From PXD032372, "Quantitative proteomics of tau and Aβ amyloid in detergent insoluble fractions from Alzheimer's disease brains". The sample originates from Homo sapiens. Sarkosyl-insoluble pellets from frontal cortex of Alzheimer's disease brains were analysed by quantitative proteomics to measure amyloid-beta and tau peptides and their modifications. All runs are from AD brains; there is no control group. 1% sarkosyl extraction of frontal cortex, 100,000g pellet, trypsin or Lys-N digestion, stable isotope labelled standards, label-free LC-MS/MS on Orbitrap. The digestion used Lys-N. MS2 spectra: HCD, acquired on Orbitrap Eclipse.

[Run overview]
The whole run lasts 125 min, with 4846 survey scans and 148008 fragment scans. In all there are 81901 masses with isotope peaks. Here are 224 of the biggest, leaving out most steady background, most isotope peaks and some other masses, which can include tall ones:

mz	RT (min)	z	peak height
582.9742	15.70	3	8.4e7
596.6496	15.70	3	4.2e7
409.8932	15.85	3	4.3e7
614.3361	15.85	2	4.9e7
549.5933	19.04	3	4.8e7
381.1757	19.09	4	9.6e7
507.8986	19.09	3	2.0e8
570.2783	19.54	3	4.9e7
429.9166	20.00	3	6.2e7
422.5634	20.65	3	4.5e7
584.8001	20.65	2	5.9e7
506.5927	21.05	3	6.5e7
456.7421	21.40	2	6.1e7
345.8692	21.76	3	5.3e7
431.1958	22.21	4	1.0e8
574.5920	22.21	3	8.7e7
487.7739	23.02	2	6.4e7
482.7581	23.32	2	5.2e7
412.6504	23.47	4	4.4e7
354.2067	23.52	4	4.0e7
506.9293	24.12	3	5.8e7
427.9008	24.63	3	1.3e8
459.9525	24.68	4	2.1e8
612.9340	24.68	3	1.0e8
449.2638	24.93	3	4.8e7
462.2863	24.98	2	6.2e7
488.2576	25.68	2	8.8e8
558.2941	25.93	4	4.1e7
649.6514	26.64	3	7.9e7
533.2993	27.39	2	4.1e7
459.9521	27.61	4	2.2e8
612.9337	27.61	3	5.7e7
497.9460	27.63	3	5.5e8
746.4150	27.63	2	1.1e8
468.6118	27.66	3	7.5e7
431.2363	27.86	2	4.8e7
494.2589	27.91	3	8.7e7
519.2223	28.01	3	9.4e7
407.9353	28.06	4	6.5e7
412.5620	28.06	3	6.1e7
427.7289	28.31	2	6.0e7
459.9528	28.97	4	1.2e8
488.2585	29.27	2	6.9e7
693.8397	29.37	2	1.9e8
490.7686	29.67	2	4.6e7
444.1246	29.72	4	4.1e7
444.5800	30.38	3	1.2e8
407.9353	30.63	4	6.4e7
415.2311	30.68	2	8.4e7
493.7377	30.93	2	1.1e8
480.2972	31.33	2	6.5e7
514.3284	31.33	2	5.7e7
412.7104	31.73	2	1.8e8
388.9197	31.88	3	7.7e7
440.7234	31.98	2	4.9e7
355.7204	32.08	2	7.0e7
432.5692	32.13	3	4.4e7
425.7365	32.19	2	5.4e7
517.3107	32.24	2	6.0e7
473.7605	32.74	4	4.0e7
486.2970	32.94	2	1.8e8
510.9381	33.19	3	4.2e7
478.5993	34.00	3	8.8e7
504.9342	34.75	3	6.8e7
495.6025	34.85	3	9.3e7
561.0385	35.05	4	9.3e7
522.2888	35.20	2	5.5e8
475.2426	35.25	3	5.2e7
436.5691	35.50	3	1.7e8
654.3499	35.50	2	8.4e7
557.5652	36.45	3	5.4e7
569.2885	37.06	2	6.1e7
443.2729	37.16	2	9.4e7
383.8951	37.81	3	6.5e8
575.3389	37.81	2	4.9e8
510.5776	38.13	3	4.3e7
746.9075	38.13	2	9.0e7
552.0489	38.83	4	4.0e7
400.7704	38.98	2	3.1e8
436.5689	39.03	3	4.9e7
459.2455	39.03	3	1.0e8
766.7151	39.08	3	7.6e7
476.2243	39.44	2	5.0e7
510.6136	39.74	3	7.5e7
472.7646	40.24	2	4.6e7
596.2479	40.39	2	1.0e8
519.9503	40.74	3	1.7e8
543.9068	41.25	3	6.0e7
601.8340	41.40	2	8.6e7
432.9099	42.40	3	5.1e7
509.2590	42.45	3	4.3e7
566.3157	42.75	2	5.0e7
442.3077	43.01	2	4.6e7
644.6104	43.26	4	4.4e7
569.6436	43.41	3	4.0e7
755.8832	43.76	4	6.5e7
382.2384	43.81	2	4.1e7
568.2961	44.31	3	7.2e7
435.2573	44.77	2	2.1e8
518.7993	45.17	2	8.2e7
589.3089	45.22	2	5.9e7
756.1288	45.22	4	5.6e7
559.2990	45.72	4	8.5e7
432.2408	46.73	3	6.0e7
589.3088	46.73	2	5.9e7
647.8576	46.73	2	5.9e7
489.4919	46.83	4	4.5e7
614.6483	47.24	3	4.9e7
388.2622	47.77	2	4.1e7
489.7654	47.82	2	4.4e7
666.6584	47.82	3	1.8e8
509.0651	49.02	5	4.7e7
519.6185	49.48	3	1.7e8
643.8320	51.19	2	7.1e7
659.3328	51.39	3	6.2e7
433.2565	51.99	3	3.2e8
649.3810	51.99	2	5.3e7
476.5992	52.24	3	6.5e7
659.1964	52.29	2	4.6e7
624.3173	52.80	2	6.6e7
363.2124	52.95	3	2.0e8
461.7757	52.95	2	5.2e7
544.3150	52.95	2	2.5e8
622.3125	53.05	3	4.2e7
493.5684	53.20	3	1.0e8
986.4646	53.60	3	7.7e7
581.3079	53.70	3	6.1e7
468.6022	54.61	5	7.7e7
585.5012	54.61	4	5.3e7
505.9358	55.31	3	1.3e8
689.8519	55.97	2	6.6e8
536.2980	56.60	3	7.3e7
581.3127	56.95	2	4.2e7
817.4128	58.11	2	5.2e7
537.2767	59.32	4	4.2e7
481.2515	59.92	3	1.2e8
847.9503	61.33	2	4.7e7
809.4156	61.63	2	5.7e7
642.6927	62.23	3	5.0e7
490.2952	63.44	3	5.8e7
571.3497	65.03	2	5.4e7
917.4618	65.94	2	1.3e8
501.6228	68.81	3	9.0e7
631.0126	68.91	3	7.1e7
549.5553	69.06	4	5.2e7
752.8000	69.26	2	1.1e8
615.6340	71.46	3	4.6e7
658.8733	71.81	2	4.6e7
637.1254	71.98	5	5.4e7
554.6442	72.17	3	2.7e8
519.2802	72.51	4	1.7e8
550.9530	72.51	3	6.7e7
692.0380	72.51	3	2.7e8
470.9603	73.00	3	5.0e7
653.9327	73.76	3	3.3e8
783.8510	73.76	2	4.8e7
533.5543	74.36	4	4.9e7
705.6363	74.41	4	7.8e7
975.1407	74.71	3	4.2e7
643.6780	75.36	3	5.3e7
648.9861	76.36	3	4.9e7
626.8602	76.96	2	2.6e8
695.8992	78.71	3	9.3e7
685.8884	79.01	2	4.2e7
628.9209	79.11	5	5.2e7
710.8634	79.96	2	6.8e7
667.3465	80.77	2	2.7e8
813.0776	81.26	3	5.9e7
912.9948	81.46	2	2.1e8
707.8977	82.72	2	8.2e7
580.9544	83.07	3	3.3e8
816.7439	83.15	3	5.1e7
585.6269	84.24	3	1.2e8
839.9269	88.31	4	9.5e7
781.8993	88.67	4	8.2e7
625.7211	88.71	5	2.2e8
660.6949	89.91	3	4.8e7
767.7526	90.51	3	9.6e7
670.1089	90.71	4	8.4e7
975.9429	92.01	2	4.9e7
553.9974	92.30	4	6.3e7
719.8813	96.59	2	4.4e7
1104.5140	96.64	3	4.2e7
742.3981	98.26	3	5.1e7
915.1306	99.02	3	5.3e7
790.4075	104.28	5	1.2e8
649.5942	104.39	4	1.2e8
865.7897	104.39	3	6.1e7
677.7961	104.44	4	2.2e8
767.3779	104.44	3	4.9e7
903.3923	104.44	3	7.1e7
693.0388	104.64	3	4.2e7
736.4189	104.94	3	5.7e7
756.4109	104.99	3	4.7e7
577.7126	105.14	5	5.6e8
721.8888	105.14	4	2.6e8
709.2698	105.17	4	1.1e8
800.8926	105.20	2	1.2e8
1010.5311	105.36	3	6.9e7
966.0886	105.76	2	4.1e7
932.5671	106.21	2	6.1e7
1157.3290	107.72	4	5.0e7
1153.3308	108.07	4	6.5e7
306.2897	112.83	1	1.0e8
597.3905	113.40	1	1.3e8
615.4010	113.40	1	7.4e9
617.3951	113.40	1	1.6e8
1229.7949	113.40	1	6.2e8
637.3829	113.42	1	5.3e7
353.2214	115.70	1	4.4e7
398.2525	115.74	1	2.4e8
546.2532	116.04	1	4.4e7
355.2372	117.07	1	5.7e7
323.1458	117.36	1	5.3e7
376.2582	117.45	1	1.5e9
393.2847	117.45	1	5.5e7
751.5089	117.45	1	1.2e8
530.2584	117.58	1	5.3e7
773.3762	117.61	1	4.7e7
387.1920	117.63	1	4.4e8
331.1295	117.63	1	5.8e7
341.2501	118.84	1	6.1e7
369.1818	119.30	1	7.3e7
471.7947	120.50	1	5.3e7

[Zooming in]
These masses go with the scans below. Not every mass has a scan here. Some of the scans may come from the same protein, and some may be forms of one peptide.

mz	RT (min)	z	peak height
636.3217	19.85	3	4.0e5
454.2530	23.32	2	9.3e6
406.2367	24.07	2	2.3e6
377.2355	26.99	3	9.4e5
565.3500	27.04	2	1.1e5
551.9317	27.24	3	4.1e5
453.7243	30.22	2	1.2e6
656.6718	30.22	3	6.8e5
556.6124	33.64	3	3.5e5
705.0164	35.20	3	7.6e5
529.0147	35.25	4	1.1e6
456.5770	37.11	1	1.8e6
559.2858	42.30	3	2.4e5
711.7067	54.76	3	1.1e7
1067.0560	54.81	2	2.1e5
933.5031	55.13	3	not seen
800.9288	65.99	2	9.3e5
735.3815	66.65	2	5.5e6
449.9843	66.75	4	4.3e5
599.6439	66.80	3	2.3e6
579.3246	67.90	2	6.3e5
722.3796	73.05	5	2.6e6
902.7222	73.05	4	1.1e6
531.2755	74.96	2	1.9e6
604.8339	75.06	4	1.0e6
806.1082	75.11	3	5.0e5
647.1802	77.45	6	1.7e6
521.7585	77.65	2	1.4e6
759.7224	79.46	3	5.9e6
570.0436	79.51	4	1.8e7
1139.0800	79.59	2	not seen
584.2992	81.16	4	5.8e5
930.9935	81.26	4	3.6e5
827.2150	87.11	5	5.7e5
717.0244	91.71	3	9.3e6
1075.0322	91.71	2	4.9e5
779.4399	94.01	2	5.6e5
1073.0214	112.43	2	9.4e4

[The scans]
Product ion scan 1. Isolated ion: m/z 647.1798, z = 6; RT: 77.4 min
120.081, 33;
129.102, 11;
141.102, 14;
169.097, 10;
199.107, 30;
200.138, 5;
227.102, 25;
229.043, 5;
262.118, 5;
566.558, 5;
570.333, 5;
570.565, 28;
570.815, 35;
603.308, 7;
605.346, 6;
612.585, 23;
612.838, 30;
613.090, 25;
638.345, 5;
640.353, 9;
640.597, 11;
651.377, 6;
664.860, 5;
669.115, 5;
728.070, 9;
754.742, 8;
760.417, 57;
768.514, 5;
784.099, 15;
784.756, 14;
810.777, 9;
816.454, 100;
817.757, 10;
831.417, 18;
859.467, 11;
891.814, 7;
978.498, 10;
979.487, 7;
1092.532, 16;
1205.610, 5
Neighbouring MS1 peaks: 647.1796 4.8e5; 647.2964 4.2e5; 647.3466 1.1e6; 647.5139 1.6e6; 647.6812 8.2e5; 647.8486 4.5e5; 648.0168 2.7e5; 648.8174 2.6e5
Ranked matches:
1) KSQSLTN[Deamidated]AFNLPEPAPPRPSLSQDEVKAETIRSLR | 65%
2) KSQ[Deamidated]SLTNAFNLPEPAPPRPSLSQDEVKAETIRSLR | 15%
The doubt is over which residue is modified.
Peak annotations, taking the likeliest candidate:
- 816.454: y14++
- 760.417: y20+++
- 120.081: immonium F
- 199.107: b2-NH3
- 227.102: internal-PE
- 831.417: b8
- 1092.532: b10
- 784.099: y21+++
- 141.102: internal-PA-CO
- 859.467: y23+++
- 978.498: b9
- 169.097: internal-PA
- 728.070: y19+++
- 603.308: b11++
- 891.814: y24+++
- 651.377: y11++
- 1205.610: b11
- 262.118: internal-FN
- 200.138: internal-KA

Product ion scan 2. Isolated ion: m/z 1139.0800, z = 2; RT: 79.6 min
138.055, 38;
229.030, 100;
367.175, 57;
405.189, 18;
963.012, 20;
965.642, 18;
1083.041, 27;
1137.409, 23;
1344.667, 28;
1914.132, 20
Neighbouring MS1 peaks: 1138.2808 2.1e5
Ranked matches:
1) KKLGTEEFPLIDQTFYPNH | 60%
Peak annotations:
- 367.175: y3
- 1344.667: y11

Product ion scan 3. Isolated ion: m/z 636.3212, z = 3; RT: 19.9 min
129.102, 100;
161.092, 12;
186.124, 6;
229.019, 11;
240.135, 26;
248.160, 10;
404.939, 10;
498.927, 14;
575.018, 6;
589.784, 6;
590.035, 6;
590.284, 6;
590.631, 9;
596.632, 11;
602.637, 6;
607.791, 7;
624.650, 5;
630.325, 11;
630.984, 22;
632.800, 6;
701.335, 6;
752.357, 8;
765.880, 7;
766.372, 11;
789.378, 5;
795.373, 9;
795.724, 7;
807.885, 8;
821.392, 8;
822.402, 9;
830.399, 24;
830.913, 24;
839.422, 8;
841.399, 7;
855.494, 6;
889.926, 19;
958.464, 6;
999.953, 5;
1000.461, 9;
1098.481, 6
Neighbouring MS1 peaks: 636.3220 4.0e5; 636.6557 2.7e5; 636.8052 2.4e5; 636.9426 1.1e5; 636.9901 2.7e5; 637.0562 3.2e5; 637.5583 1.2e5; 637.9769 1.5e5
Ranked matches:
1) KTQVRELKEEC[Carbamidomethyl]EEKT | 90%
Peak annotations:
- 830.399: b13++
- 889.926: y14++
- 630.325: precursor-H2O+++
- 766.372: y12-H2O++
- 248.160: y2
- 821.392: b13-H2O++
- 765.880: b12++
- 855.494: b7

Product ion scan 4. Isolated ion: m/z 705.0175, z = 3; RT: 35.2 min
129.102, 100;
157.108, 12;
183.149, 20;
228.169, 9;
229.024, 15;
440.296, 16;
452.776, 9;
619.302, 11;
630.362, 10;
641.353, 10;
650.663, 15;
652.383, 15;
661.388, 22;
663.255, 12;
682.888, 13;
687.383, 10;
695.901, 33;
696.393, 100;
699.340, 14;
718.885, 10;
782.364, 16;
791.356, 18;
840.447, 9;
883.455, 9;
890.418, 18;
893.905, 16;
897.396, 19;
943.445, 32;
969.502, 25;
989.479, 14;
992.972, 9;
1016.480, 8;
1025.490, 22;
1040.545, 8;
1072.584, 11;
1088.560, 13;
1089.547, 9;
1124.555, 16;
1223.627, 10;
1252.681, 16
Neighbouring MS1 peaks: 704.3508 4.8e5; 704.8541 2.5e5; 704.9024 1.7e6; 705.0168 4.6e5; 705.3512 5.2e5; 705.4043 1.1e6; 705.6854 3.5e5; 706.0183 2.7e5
Ranked matches:
1) KVVGC[Carbamidomethyl]SC[Carbamidomethyl]VVVKDYGKESQA | 99%
Peak annotations:
- 943.445: y17++
- 1025.490: y9
- 897.396: y8
- 791.356: b7
- 890.418: b8
- 893.905: y16++
- 782.364: y7
- 1124.555: y10
- 989.479: b9
- 699.340: precursor-NH3+++
- 1088.560: b10
- 619.302: y6
- 1223.627: y11
- 228.169: b2
- 840.447: b15++
- 992.972: y18++

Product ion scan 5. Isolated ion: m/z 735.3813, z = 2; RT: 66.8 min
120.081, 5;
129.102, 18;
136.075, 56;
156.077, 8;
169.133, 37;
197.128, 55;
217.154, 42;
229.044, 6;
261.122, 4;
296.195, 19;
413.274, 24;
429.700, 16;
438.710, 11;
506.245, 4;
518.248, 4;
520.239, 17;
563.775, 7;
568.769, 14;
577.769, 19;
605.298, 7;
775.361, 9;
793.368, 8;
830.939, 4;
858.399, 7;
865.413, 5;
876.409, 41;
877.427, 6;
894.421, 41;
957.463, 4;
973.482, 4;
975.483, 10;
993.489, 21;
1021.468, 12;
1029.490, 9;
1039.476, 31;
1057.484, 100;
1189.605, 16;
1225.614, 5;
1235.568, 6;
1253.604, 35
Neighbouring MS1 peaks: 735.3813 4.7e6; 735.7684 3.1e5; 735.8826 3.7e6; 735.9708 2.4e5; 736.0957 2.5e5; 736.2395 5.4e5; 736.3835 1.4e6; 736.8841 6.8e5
Ranked matches:
1) KEM[Oxidation]LSSTTYPVVV | 99%
Peak annotations:
- 1057.484: b9
- 136.075: immonium Y
- 197.128: internal-PV
- 217.154: y2
- 876.409: b8-H2O
- 894.421: b8
- 169.133: internal-PV-CO
- 1253.604: b11
- 1039.476: b9-H2O
- 413.274: y4
- 993.489: b9-CH4SO
- 577.769: b10++
- 296.195: internal-PVV
- 520.239: b9-H2O++
- 1189.605: b11-CH4SO
- 568.769: b10-H2O++
- 438.710: b8-H2O++
- 775.361: b7-H2O
- 1029.490: a9
- 793.368: b7
- 605.298: b5
- 1225.614: a11
- 261.122: internal-YP

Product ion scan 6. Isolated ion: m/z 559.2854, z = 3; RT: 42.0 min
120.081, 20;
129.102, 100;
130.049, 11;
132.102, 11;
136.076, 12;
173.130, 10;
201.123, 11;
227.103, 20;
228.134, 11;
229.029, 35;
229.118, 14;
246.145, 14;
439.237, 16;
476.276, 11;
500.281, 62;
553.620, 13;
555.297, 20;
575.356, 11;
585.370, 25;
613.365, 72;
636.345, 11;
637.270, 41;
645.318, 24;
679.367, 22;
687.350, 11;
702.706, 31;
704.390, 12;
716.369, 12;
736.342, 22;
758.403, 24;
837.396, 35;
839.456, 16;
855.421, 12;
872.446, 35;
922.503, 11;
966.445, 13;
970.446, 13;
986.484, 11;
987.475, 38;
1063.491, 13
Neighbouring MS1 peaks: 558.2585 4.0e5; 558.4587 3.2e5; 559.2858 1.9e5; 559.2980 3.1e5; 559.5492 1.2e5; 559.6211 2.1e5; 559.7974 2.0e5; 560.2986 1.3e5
Ranked matches:
1) RITEIPETVSRQC[Carbamidomethyl]S | 90%
Peak annotations:
- 613.365: b5
- 500.281: b4
- 637.270: y5
- 837.396: y7
- 585.370: a5
- 736.342: y6
- 555.297: b10-NH3++
- 839.456: b7
- 1063.491: y9
- 553.620: precursor-NH3+++
- 966.445: y8
- 922.503: b8-H2O

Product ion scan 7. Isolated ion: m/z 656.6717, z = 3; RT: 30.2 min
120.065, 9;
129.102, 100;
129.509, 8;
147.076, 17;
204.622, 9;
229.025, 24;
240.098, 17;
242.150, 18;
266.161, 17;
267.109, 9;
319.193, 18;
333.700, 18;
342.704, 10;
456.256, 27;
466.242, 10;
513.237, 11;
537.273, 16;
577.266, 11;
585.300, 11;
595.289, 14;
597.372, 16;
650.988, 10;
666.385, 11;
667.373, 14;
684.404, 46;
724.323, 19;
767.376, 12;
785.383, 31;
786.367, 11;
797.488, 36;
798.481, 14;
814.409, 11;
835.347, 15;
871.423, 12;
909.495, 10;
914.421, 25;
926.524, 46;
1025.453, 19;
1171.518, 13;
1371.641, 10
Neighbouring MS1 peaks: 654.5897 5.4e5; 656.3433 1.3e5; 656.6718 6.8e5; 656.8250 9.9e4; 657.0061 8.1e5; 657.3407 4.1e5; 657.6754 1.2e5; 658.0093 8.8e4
Ranked matches:
1) KVIQQSLEQEEAEHKAT | 99%
Peak annotations:
- 926.524: b8
- 684.404: b6
- 797.488: b7
- 785.383: y7
- 456.256: y4
- 914.421: y8
- 1025.453: y9-NH3
- 242.150: internal-IQ
- 319.193: y3
- 333.700: b6-H2O++
- 266.161: internal-HK
- 597.372: b5
- 667.373: b6-NH3
- 1171.518: y10
- 767.376: y7-H2O
- 585.300: y5
- 513.237: y9-NH3++
- 666.385: b6-H2O
- 577.266: y10-H2O++
- 909.495: b8-NH3
- 650.988: precursor-NH3+++
- 1371.641: y12
- 342.704: b6++
- 466.242: internal-AEHK
- 120.065: y1
- 267.109: internal-EH

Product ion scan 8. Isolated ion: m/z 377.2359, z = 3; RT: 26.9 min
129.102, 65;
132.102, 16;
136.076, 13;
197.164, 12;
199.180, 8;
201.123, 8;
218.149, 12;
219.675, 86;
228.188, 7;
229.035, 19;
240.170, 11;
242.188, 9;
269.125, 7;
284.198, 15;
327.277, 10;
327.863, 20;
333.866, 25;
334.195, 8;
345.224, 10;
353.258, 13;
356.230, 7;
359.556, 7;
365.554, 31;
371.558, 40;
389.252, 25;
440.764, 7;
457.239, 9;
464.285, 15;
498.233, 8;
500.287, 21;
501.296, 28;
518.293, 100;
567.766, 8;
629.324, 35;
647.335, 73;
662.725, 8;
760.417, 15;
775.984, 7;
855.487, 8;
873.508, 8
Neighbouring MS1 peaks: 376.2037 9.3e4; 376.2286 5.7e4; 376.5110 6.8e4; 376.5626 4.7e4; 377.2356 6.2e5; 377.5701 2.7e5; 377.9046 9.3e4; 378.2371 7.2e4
Ranked matches:
1) KKLLEERTL | 99%
Peak annotations:
- 518.293: y4
- 647.335: y5
- 129.102: b2++
- 371.558: precursor-NH3+++
- 629.324: y5-H2O
- 501.296: y8++
- 389.252: y3
- 500.287: y4-H2O
- 132.102: y1
- 760.417: y6
- 353.258: b3-NH3
- 240.170: b2-NH3
- 242.188: b4++
- 873.508: y7
- 855.487: y7-H2O
- 440.764: b7-NH3++

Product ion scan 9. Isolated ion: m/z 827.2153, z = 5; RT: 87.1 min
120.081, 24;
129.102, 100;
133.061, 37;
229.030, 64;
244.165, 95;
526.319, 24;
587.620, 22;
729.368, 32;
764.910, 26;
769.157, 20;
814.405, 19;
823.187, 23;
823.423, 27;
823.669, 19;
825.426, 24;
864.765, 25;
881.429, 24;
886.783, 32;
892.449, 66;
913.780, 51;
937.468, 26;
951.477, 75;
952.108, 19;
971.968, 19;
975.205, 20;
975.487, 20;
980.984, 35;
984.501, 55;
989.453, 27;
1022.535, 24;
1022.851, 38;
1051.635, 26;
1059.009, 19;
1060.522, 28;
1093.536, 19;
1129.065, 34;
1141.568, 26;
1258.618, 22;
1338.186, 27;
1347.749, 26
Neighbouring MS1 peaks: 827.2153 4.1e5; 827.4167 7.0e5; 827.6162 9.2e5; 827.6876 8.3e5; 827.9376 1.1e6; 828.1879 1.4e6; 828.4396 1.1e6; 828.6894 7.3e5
Ranked matches:
1) KQELTEKDATIASLEETNRTLTSDVANLANEKEELNN | 60%
Peak annotations:
- 892.449: b24+++
- 133.061: y1
- 729.368: b6
- 989.453: y8
- 1338.186: b24++
- 937.468: y17++
- 764.910: b14++
- 120.081: b2-H2O++

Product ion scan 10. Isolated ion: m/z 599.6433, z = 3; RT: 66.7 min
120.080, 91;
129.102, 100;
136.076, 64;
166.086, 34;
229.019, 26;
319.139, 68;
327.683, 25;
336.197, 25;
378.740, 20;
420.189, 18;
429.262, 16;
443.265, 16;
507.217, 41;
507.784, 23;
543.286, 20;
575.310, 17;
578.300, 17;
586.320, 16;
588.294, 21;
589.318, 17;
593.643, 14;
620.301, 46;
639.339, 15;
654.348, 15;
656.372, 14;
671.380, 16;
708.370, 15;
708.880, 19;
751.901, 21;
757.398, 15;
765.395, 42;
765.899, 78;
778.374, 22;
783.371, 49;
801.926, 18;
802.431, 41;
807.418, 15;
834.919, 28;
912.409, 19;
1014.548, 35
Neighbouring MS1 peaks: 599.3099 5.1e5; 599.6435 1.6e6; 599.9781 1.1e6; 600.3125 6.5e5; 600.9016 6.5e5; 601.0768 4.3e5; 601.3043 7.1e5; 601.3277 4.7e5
Ranked matches:
1) KLSRADLTEYLSTHY | 99%
Peak annotations:
- 319.139: y2
- 136.076: immonium Y
- 783.371: y6
- 620.301: y5
- 507.217: y4
- 1014.548: b9
- 834.919: y14++
- 336.197: b6++
- 327.683: b6-NH3++
- 507.784: b9++
- 778.374: y13++
- 912.409: y7
- 420.189: y3
- 589.318: b10++
- 671.380: b6
- 443.265: b8++
- 654.348: b6-NH3
- 593.643: precursor-H2O+++

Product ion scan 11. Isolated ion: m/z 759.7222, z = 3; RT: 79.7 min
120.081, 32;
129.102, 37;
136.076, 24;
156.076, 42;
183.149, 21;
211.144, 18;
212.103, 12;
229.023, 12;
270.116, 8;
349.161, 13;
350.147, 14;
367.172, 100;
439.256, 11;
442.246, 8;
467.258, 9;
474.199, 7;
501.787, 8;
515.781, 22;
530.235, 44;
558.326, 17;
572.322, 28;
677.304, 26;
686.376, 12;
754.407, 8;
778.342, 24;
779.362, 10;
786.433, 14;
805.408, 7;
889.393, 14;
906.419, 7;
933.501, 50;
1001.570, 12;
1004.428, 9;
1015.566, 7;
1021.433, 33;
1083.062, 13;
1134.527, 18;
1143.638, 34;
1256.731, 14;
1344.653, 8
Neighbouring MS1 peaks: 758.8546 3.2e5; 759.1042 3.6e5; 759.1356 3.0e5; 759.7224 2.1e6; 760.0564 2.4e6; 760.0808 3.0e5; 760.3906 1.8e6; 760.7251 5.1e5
Ranked matches:
1) KKLGTEEFPLIDQTFYPNH | 99%
Peak annotations:
- 367.172: y3
- 933.501: b8
- 530.235: y4
- 156.076: y1
- 129.102: b2++
- 1143.638: b10
- 1021.433: y8
- 120.081: immonium F
- 572.322: b10++
- 677.304: y5
- 136.076: immonium Y
- 515.781: b9++
- 183.149: internal-PL-CO
- 211.144: internal-PL
- 1134.527: y9
- 350.147: y3-NH3
- 1256.731: b11
- 786.433: b7
- 349.161: y3-H2O
- 212.103: internal-PN
- 686.376: b12++
- 439.256: internal-PLID
- 467.258: b8++
- 270.116: y2
- 1344.653: y11

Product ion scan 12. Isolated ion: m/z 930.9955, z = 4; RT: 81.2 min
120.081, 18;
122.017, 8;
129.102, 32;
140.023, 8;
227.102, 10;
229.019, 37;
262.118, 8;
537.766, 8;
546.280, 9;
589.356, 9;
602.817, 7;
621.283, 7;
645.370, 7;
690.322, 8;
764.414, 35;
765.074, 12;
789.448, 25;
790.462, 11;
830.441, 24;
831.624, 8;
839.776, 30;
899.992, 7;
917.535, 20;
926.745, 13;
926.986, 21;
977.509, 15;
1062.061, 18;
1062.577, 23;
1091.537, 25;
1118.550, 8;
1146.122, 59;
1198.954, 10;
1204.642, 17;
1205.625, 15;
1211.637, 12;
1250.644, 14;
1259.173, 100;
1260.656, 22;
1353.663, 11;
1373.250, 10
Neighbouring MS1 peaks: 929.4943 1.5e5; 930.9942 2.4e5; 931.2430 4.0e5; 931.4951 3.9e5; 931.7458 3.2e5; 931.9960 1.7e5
Ranked matches:
1) KSQSLTNAFNLPEPAPPRPSLSQDEVKAETIRSL | 90%
Peak annotations:
- 1259.173: y23++
- 1146.122: y21++
- 764.414: y21+++
- 839.776: y23+++
- 789.448: y7
- 1091.537: b10
- 830.441: b8
- 1260.656: y11
- 917.535: y8
- 1062.061: y19++
- 120.081: immonium F
- 1204.642: b11
- 977.509: b9
- 1250.644: y23-NH3++
- 926.745: precursor-NH3++++
- 227.102: internal-PE
- 546.280: b10++
- 589.356: y5
- 537.766: b10-NH3++
- 262.118: internal-FN
- 602.817: b11++

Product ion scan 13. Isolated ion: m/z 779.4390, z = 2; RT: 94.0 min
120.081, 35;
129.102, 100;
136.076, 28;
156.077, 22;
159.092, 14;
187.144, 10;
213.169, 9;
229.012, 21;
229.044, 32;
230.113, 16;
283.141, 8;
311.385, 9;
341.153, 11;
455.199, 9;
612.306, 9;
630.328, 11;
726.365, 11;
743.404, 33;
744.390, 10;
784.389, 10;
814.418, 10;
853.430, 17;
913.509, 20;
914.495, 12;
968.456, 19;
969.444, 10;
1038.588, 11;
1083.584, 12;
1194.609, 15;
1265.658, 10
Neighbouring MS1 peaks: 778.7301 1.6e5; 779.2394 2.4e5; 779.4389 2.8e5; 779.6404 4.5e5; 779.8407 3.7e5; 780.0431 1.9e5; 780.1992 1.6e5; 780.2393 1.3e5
Ranked matches: not identified

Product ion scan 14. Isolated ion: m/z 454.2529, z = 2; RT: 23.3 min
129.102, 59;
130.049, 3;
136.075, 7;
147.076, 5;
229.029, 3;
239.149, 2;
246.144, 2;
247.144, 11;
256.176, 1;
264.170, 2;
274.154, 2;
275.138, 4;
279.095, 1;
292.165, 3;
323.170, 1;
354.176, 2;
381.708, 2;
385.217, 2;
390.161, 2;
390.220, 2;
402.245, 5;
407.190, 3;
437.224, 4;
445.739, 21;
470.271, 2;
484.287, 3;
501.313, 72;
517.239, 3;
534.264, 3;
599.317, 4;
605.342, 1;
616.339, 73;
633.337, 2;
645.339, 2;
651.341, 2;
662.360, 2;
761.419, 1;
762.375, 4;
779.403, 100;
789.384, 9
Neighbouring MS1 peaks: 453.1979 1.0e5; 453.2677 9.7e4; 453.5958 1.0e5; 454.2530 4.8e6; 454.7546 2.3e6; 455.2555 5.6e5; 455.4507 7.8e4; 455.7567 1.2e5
Ranked matches:
1) KYDVRVQ | 99%
Peak annotations:
- 779.403: y6
- 616.339: y5
- 501.313: y4
- 445.739: precursor-NH3++
- 136.075: immonium Y
- 147.076: y1
- 402.245: y3
- 762.375: y6-NH3
- 599.317: y5-NH3
- 275.138: b2-NH3
- 292.165: b2
- 130.049: y1-NH3
- 484.287: y4-NH3
- 534.264: internal-YDVR
- 407.190: b3
- 274.154: b2-H2O
- 246.144: y2
- 662.360: b5
- 390.161: b3-NH3
- 385.217: y3-NH3
- 264.170: a2
- 645.339: b5-NH3
- 470.271: internal-DVRV
- 256.176: internal-VR
- 279.095: internal-YD
- 323.170: b5-NH3++

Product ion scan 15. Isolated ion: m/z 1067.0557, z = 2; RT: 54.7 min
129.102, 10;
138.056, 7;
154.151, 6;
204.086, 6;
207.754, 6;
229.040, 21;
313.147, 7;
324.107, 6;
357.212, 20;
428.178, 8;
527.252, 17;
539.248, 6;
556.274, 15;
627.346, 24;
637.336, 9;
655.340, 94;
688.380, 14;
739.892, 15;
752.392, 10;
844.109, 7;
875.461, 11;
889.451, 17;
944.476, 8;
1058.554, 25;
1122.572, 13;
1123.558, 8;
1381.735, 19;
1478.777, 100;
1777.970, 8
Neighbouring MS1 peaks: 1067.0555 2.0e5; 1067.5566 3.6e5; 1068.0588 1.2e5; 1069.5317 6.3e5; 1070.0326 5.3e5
Ranked matches:
1) KPSQDVPPPATAAAGGPPHPQL | 90%
Peak annotations:
- 1478.777: y16
- 655.340: b6
- 1058.554: precursor-NH3++
- 627.346: a6
- 357.212: y3
- 1381.735: y15
- 739.892: y16++
- 556.274: b5
- 688.380: y6
- 752.392: b7
- 637.336: b6-H2O
- 428.178: internal-PSQD
- 539.248: b5-NH3

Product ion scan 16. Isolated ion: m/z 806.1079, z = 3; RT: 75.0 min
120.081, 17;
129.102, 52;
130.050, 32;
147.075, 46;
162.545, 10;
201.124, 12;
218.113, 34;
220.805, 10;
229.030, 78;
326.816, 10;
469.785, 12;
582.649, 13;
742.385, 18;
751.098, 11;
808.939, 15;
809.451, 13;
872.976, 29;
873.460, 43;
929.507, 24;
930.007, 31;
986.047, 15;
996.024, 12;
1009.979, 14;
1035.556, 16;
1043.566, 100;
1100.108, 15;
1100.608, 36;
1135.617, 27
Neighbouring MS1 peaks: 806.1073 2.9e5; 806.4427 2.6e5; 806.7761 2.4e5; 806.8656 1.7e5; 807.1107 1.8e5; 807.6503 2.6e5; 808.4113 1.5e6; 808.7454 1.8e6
Ranked matches:
1) KAPRMVLAAAGGVEHQQLLDLAQ | 90%
Peak annotations:
- 1043.566: b20++
- 147.075: y1
- 1100.608: b21++ M+1
- 218.113: y2
- 130.050: y1-NH3
- 930.007: b18++ M+1
- 872.976: b17++
- 1135.617: b22++
- 929.507: b18++
- 808.939: b16++
- 1100.108: b21++
- 986.047: b19++
- 469.785: b9++

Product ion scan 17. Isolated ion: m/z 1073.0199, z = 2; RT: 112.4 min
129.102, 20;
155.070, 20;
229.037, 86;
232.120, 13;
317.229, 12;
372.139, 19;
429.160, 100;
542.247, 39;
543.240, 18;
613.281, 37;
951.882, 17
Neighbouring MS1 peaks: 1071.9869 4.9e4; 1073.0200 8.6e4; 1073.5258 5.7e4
Ranked matches:
1) [Acetyl]-AEEGIAAGGVM[Oxidation]DVNTALQEVL | 60%
Peak annotations:
- 429.160: b4
- 542.247: b5
- 613.281: b6
- 372.139: b3

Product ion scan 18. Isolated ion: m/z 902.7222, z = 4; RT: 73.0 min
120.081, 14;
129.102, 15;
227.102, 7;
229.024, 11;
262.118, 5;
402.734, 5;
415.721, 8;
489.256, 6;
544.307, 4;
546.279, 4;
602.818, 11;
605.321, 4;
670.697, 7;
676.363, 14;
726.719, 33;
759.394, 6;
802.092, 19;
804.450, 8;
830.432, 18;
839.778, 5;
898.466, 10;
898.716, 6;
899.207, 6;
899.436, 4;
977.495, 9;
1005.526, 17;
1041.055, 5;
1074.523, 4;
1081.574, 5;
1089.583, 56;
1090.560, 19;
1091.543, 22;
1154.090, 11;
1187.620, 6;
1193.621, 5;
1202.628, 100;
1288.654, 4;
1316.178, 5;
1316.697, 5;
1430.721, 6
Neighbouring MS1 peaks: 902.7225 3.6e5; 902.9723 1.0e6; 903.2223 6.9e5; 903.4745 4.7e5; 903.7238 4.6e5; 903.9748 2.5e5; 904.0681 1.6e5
Relative to scan 12, the neutral mass is about 113.09 Da lighter. Shared peaks include scan 12's b8, b9, b10, b10++ and b11++. Shifted by that mass, divided by the ion's charge: that scan's y7 to 676.363 (y6 here), y8 to 804.450 (y7 here), y19++ to 1005.526 (y18++ here), y21++ to 1089.583 (y20++ here), y21+++ to 726.719 (y20+++ here).
Ranked matches:
1) KSQSLTNAFNLPEPAPPRPSLSQDEVKAETIRS | 90%
Peak annotations:
- 1202.628: y22++
- 1089.583: y20++
- 726.719: y20+++
- 1091.543: b10
- 802.092: y22+++
- 830.432: b8
- 1005.526: y18++
- 676.363: y6
- 120.081: immonium F
- 602.818: b11++
- 1154.090: y21++
- 898.466: precursor-NH3++++
- 977.495: b9
- 804.450: y7
- 415.721: b8++
- 227.102: internal-PE
- 670.697: y18+++
- 1430.721: b13
- 489.256: b9++
- 759.394: b7
- 1187.620: b11-NH3
- 898.716: precursor-NH3++++ M+1
- 1316.178: y24++
- 839.778: y23+++
- 1193.621: y22-H2O++
- 262.118: internal-FN
- 402.734: y7++
- 1041.055: y19++
- 544.307: b5
- 605.321: y5
- 1074.523: b10-NH3
- 546.279: b10++
- 1288.654: b24++

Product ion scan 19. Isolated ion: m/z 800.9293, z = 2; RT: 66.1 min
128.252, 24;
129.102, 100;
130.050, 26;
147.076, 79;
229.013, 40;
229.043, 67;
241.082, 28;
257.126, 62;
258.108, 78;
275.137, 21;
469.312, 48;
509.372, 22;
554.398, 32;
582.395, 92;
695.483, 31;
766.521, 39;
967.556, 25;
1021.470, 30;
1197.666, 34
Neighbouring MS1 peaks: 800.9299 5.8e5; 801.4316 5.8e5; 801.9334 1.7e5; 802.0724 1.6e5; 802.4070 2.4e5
Ranked matches:
1) KNLLLLANSTEEQQ | 99%
Peak annotations:
- 582.395: b5
- 147.076: y1
- 258.108: y2-NH3
- 257.126: y2-H2O
- 469.312: b4
- 766.521: b7
- 1197.666: b11
- 695.483: b6
- 130.050: y1-NH3
- 275.137: y2

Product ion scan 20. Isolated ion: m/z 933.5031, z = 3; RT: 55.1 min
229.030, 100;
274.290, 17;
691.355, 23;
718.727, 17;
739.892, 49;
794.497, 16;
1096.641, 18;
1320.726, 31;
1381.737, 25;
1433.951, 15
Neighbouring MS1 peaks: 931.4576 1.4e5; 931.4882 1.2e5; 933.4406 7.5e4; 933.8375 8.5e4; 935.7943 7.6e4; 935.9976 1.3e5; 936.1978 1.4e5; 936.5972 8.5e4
Against scan 15, the neutral mass is about 665.39 Da heavier. Recurring here: scan 15's y15 and y16++. Shifted by that mass: scan 15's b6 to 1320.726 (b12 here).
Ranked matches:
1) KPQLAQKPSQDVPPPATAAAGGPPHPQL | 60%
Peak annotations:
- 739.892: y16++
- 1320.726: b12
- 1381.737: y15
- 691.355: y15++
- 794.497: b7

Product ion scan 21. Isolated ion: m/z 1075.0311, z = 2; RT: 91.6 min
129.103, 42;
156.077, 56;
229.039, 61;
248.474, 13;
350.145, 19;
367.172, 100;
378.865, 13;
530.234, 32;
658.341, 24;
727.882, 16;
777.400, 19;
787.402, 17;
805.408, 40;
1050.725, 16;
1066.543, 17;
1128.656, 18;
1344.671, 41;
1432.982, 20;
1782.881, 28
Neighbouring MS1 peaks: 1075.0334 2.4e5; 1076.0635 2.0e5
Compared with scan 11, the neutral mass is about 128.10 Da lighter. Shared peaks include that scan's y1, y3, y4 and y11. Moved by the same mass: that scan's b7 to 658.341 (b6 here), b8 to 805.408 (b7 here).
Ranked matches:
1) KLGTEEFPLIDQTFYPNH | 90%
Peak annotations:
- 367.172: y3
- 156.077: y1
- 1344.671: y11
- 805.408: b7
- 530.234: y4
- 1782.881: b15
- 658.341: b6
- 350.145: y3-NH3
- 787.402: b7-H2O
- 727.882: b13-H2O++

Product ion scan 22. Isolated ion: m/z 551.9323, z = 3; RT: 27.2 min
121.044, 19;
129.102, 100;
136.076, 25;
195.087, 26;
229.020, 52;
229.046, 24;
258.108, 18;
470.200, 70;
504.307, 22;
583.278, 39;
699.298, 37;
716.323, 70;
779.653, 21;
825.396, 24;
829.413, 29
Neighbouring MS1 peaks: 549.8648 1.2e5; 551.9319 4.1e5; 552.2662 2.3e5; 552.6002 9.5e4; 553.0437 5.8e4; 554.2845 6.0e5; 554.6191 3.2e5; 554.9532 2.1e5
Ranked matches:
1) KTENENLNQIGHQE | 90%
Peak annotations:
- 716.323: b6
- 470.200: y4
- 583.278: y5
- 699.298: b6-NH3
- 829.413: b7
- 195.087: internal-GH
- 825.396: y7
- 258.108: y2-H2O

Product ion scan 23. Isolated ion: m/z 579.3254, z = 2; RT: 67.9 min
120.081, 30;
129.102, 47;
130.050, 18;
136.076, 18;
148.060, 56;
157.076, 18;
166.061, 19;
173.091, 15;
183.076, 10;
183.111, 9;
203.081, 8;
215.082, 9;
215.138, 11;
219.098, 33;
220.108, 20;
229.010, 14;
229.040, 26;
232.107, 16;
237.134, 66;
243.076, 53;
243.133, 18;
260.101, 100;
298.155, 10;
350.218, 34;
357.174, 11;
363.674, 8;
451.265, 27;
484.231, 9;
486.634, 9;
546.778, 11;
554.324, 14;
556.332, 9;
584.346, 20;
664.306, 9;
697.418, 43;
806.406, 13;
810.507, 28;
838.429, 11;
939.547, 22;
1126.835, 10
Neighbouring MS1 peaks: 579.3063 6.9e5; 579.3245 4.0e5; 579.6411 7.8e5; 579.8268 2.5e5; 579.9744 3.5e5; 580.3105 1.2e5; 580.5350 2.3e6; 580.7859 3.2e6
Ranked matches:
1) KVENLLLEAE | 99%
Peak annotations:
- 148.060: y1
- 697.418: b6
- 219.098: y2
- 810.507: b7
- 939.547: b8
- 584.346: b5
- 130.050: y1-H2O
- 357.174: internal-ENL

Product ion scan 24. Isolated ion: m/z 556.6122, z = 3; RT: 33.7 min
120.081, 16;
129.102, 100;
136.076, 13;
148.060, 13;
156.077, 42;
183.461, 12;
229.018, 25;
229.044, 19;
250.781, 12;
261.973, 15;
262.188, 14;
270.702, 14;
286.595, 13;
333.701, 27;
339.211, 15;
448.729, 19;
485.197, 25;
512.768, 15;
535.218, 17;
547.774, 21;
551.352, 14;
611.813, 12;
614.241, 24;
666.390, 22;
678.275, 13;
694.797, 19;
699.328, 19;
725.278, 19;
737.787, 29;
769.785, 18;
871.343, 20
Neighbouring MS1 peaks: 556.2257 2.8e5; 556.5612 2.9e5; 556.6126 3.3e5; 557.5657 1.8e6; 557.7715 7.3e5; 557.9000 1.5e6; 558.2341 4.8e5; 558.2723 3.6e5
Compared with scan 7, this peptide measures about 300.18 Da lighter. Shifted by that mass: scan 7's y4 to 156.077 (y1 here), y7 to 485.197 (y4 here), y8 to 614.241 (y5 here), y10 to 871.343 (y7 here).
Ranked matches:
1) KVIQQSLEQEEAEH | 90%
Peak annotations:
- 156.077: y1
- 333.701: b6-H2O++
- 485.197: y4
- 614.241: y5
- 666.390: b6-H2O
- 871.343: y7
- 725.278: y6-NH3

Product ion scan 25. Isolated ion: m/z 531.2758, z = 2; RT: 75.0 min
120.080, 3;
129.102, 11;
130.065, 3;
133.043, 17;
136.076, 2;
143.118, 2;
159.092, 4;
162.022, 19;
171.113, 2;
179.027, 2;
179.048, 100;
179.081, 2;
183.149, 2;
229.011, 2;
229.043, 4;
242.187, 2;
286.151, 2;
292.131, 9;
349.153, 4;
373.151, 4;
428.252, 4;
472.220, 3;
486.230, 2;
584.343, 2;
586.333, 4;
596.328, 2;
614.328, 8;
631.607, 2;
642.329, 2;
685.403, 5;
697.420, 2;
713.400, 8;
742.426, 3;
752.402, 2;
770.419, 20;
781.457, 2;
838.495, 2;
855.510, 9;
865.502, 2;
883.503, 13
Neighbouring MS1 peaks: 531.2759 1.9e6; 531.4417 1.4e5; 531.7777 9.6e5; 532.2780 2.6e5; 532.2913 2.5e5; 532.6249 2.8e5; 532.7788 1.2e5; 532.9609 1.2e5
Ranked matches:
1) KLGEWVGLC[Carbamidomethyl] | 99%
Peak annotations:
- 179.048: y1
- 770.419: b7
- 133.043: immonium C(cam)
- 883.503: b8
- 855.510: a8
- 292.131: y2
- 614.328: b5
- 713.400: b6
- 685.403: a6
- 428.252: b4
- 159.092: immonium W
- 586.333: a5
- 349.153: y3
- 373.151: internal-GEW
- 742.426: a7
- 472.220: internal-GEWV
- 242.187: b2
- 865.502: b8-H2O
- 752.402: b7-H2O
- 171.113: internal-LG
- 143.118: internal-LG-CO

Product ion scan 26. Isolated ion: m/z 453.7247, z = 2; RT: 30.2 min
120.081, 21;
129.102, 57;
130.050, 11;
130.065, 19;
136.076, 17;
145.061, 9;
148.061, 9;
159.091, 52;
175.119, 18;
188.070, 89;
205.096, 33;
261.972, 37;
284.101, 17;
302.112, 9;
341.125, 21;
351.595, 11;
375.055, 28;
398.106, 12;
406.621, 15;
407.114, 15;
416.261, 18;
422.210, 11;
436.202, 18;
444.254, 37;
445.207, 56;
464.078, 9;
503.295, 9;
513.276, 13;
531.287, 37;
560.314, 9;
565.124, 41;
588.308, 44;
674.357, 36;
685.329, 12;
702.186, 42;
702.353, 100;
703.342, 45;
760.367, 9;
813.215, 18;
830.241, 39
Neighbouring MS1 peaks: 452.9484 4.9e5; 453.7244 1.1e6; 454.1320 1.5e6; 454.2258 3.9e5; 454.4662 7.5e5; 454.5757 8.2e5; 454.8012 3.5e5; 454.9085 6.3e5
Ranked matches:
1) RTSVSGNW | 99%
Peak annotations:
- 702.353: b7
- 445.207: precursor-NH3++
- 159.091: immonium W
- 588.308: b6
- 531.287: b5
- 444.254: b4
- 674.357: a7
- 205.096: y1
- 416.261: a4
- 513.276: b5-H2O
- 685.329: b7-NH3
- 503.295: a5
- 302.112: y2-NH3
- 560.314: a6

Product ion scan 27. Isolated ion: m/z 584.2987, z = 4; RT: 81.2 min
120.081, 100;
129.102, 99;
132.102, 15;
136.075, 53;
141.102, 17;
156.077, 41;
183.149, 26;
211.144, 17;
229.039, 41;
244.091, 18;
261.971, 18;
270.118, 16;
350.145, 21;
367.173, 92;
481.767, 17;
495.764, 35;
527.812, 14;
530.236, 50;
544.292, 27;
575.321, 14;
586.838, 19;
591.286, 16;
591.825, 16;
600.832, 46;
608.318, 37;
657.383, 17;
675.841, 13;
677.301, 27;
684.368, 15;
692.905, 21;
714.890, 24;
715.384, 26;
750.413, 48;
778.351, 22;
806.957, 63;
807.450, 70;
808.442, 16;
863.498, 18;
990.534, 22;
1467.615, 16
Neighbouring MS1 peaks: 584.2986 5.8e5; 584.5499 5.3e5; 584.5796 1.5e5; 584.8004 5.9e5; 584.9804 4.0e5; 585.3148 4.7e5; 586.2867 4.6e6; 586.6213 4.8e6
Ranked matches:
1) KK[Carbamidomethyl]LGTEEFPLIDQTFYPNH | 35%
2) KKLGTE[Carbamidomethyl]EFPLIDQTFYPNH | 25%
3) KKLGTEE[Carbamidomethyl]FPLIDQTFYPNH | 10%
The doubt is over which residue is modified.
Peak annotations, taking the likeliest candidate:
- 120.081: immonium F
- 367.173: y3
- 136.075: immonium Y
- 530.236: y4
- 600.832: b10++
- 156.077: y1
- 495.764: b8++
- 544.292: b9++
- 677.301: y5
- 183.149: internal-PL-CO
- 714.890: b12++
- 990.534: b8
- 778.351: y6
- 350.145: y3-NH3
- 244.091: internal-DQ
- 211.144: internal-PL
- 657.383: b11++
- 591.825: b10-H2O++
- 270.118: y2

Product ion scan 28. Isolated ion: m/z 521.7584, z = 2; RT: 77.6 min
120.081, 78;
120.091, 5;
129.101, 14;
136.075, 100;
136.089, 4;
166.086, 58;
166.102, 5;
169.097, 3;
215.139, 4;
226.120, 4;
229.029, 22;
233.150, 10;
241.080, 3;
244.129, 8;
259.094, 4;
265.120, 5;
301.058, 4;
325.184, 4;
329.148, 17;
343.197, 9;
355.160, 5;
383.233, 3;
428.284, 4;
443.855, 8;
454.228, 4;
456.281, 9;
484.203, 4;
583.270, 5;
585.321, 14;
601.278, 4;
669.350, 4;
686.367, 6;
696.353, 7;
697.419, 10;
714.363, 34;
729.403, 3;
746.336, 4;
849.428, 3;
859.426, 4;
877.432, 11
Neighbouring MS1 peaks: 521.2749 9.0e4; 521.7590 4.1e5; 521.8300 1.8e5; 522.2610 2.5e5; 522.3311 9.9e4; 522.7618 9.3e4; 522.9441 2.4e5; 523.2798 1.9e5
Ranked matches:
1) KDVIEEYF | 99%
Peak annotations:
- 136.075: immonium Y
- 120.081: immonium F
- 166.086: y1
- 714.363: b6
- 329.148: y2
- 585.321: b5
- 877.432: b7
- 456.281: b4
- 343.197: b3
- 244.129: b2
- 696.353: b6-H2O
- 686.367: a6
- 259.094: internal-EE
- 859.426: b7-H2O
- 325.184: b3-H2O
- 226.120: b2-H2O
- 428.284: a4
- 241.080: internal-EE-H2O
- 849.428: a7

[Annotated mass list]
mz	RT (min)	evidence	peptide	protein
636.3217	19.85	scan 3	KTQVRELKEEC[Carbamidomethyl]EEKT	ROCK2
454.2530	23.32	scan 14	KYDVRVQ	SYN1
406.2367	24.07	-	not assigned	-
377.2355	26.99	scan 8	KKLLEERTL	ROCK2
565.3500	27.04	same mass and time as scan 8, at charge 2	KKLLEERTL	ROCK2
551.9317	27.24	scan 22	KTENENLNQIGHQE	GPR158
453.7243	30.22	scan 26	RTSVSGNW	SYN1
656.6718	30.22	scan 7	KVIQQSLEQEEAEHKAT	ROCK2
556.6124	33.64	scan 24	KVIQQSLEQEEAEH	ROCK2
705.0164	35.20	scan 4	KVVGC[Carbamidomethyl]SC[Carbamidomethyl]VVVKDYGKESQA	RPS12
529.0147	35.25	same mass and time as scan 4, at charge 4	KVVGC[Carbamidomethyl]SC[Carbamidomethyl]VVVKDYGKESQA	RPS12
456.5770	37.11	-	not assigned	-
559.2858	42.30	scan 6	RITEIPETVSRQC[Carbamidomethyl]S	GPR158
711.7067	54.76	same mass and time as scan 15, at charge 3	KPSQDVPPPATAAAGGPPHPQL	SYN1
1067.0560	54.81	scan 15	KPSQDVPPPATAAAGGPPHPQL	SYN1
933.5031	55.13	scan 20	KPQLAQKPSQDVPPPATAAAGGPPHPQL (uncertain)	SYN1, if the peptide is right
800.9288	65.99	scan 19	KNLLLLANSTEEQQ	ROCK2
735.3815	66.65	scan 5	KEM[Oxidation]LSSTTYPVVV	SYN1
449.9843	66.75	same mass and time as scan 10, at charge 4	KLSRADLTEYLSTHY	UQCRC1
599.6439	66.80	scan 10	KLSRADLTEYLSTHY	UQCRC1
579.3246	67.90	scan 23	KVENLLLEAE	ROCK2
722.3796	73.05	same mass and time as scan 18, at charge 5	KSQSLTNAFNLPEPAPPRPSLSQDEVKAETIRS	SYN1
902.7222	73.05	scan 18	KSQSLTNAFNLPEPAPPRPSLSQDEVKAETIRS	SYN1
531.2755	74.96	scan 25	KLGEWVGLC[Carbamidomethyl]	RPS12
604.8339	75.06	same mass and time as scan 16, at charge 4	KAPRMVLAAAGGVEHQQLLDLAQ	UQCRC1
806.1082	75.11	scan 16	KAPRMVLAAAGGVEHQQLLDLAQ	UQCRC1
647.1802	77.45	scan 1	KSQSLTN[Deamidated]AFNLPEPAPPRPSLSQDEVKAETIRSLR (uncertain)	SYN1, if the peptide is right
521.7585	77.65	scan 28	KDVIEEYF	RPS12
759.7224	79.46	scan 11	KKLGTEEFPLIDQTFYPNH	SYN1
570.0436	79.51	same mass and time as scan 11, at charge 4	KKLGTEEFPLIDQTFYPNH	SYN1
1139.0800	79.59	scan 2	KKLGTEEFPLIDQTFYPNH (uncertain)	SYN1, if the peptide is right
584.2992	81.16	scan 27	KK[Carbamidomethyl]LGTEEFPLIDQTFYPNH (only a guess)	SYN1, if the peptide is right
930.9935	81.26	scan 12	KSQSLTNAFNLPEPAPPRPSLSQDEVKAETIRSL	SYN1
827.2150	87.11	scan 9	KQELTEKDATIASLEETNRTLTSDVANLANEKEELNN (uncertain)	ROCK2, if the peptide is right
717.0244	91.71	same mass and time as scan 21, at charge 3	KLGTEEFPLIDQTFYPNH	SYN1
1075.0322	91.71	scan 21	KLGTEEFPLIDQTFYPNH	SYN1
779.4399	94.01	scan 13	not assigned	-
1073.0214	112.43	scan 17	[Acetyl]-AEEGIAAGGVM[Oxidation]DVNTALQEVL (uncertain)	RPS12, if the peptide is right

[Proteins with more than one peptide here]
- Scans 3, 7, 8, 19, 23 and 24: 6 peptides of Rho-associated protein kinase 2 (ROCK2, O75116). These scans cover residues 695-711, 738-746, 749-758, 877-891 and 1325-1338 of its 1388 residues. Scan 9 may belong here too.
- Scans 4, 25 and 28: 3 peptides of Small ribosomal subunit protein eS12 (RPS12, P25398). These scans cover residues 84-92 and 102-128 of its 132 residues. Scan 17 may belong here too.
- Scans 5, 11, 12, 14, 15, 18, 21 and 26: 8 peptides of Synapsin-1 (SYN1, P17600). These scans cover residues 237-268, 311-317, 328-335, 639-660 and 662-695 of its 705 residues. Scans 1, 2, 20 and 27 may belong here too.
- Scans 6 and 22: 2 peptides of Metabotropic glycine receptor (GPR158, Q5T848). These scans cover residues 757-770 and 1128-1141 of its 1215 residues.
- Scans 10 and 16: 2 peptides of Cytochrome b-c1 complex subunit 1, mitochondrial (UQCRC1, P31930). These scans cover residues 210-247 of its 480 residues.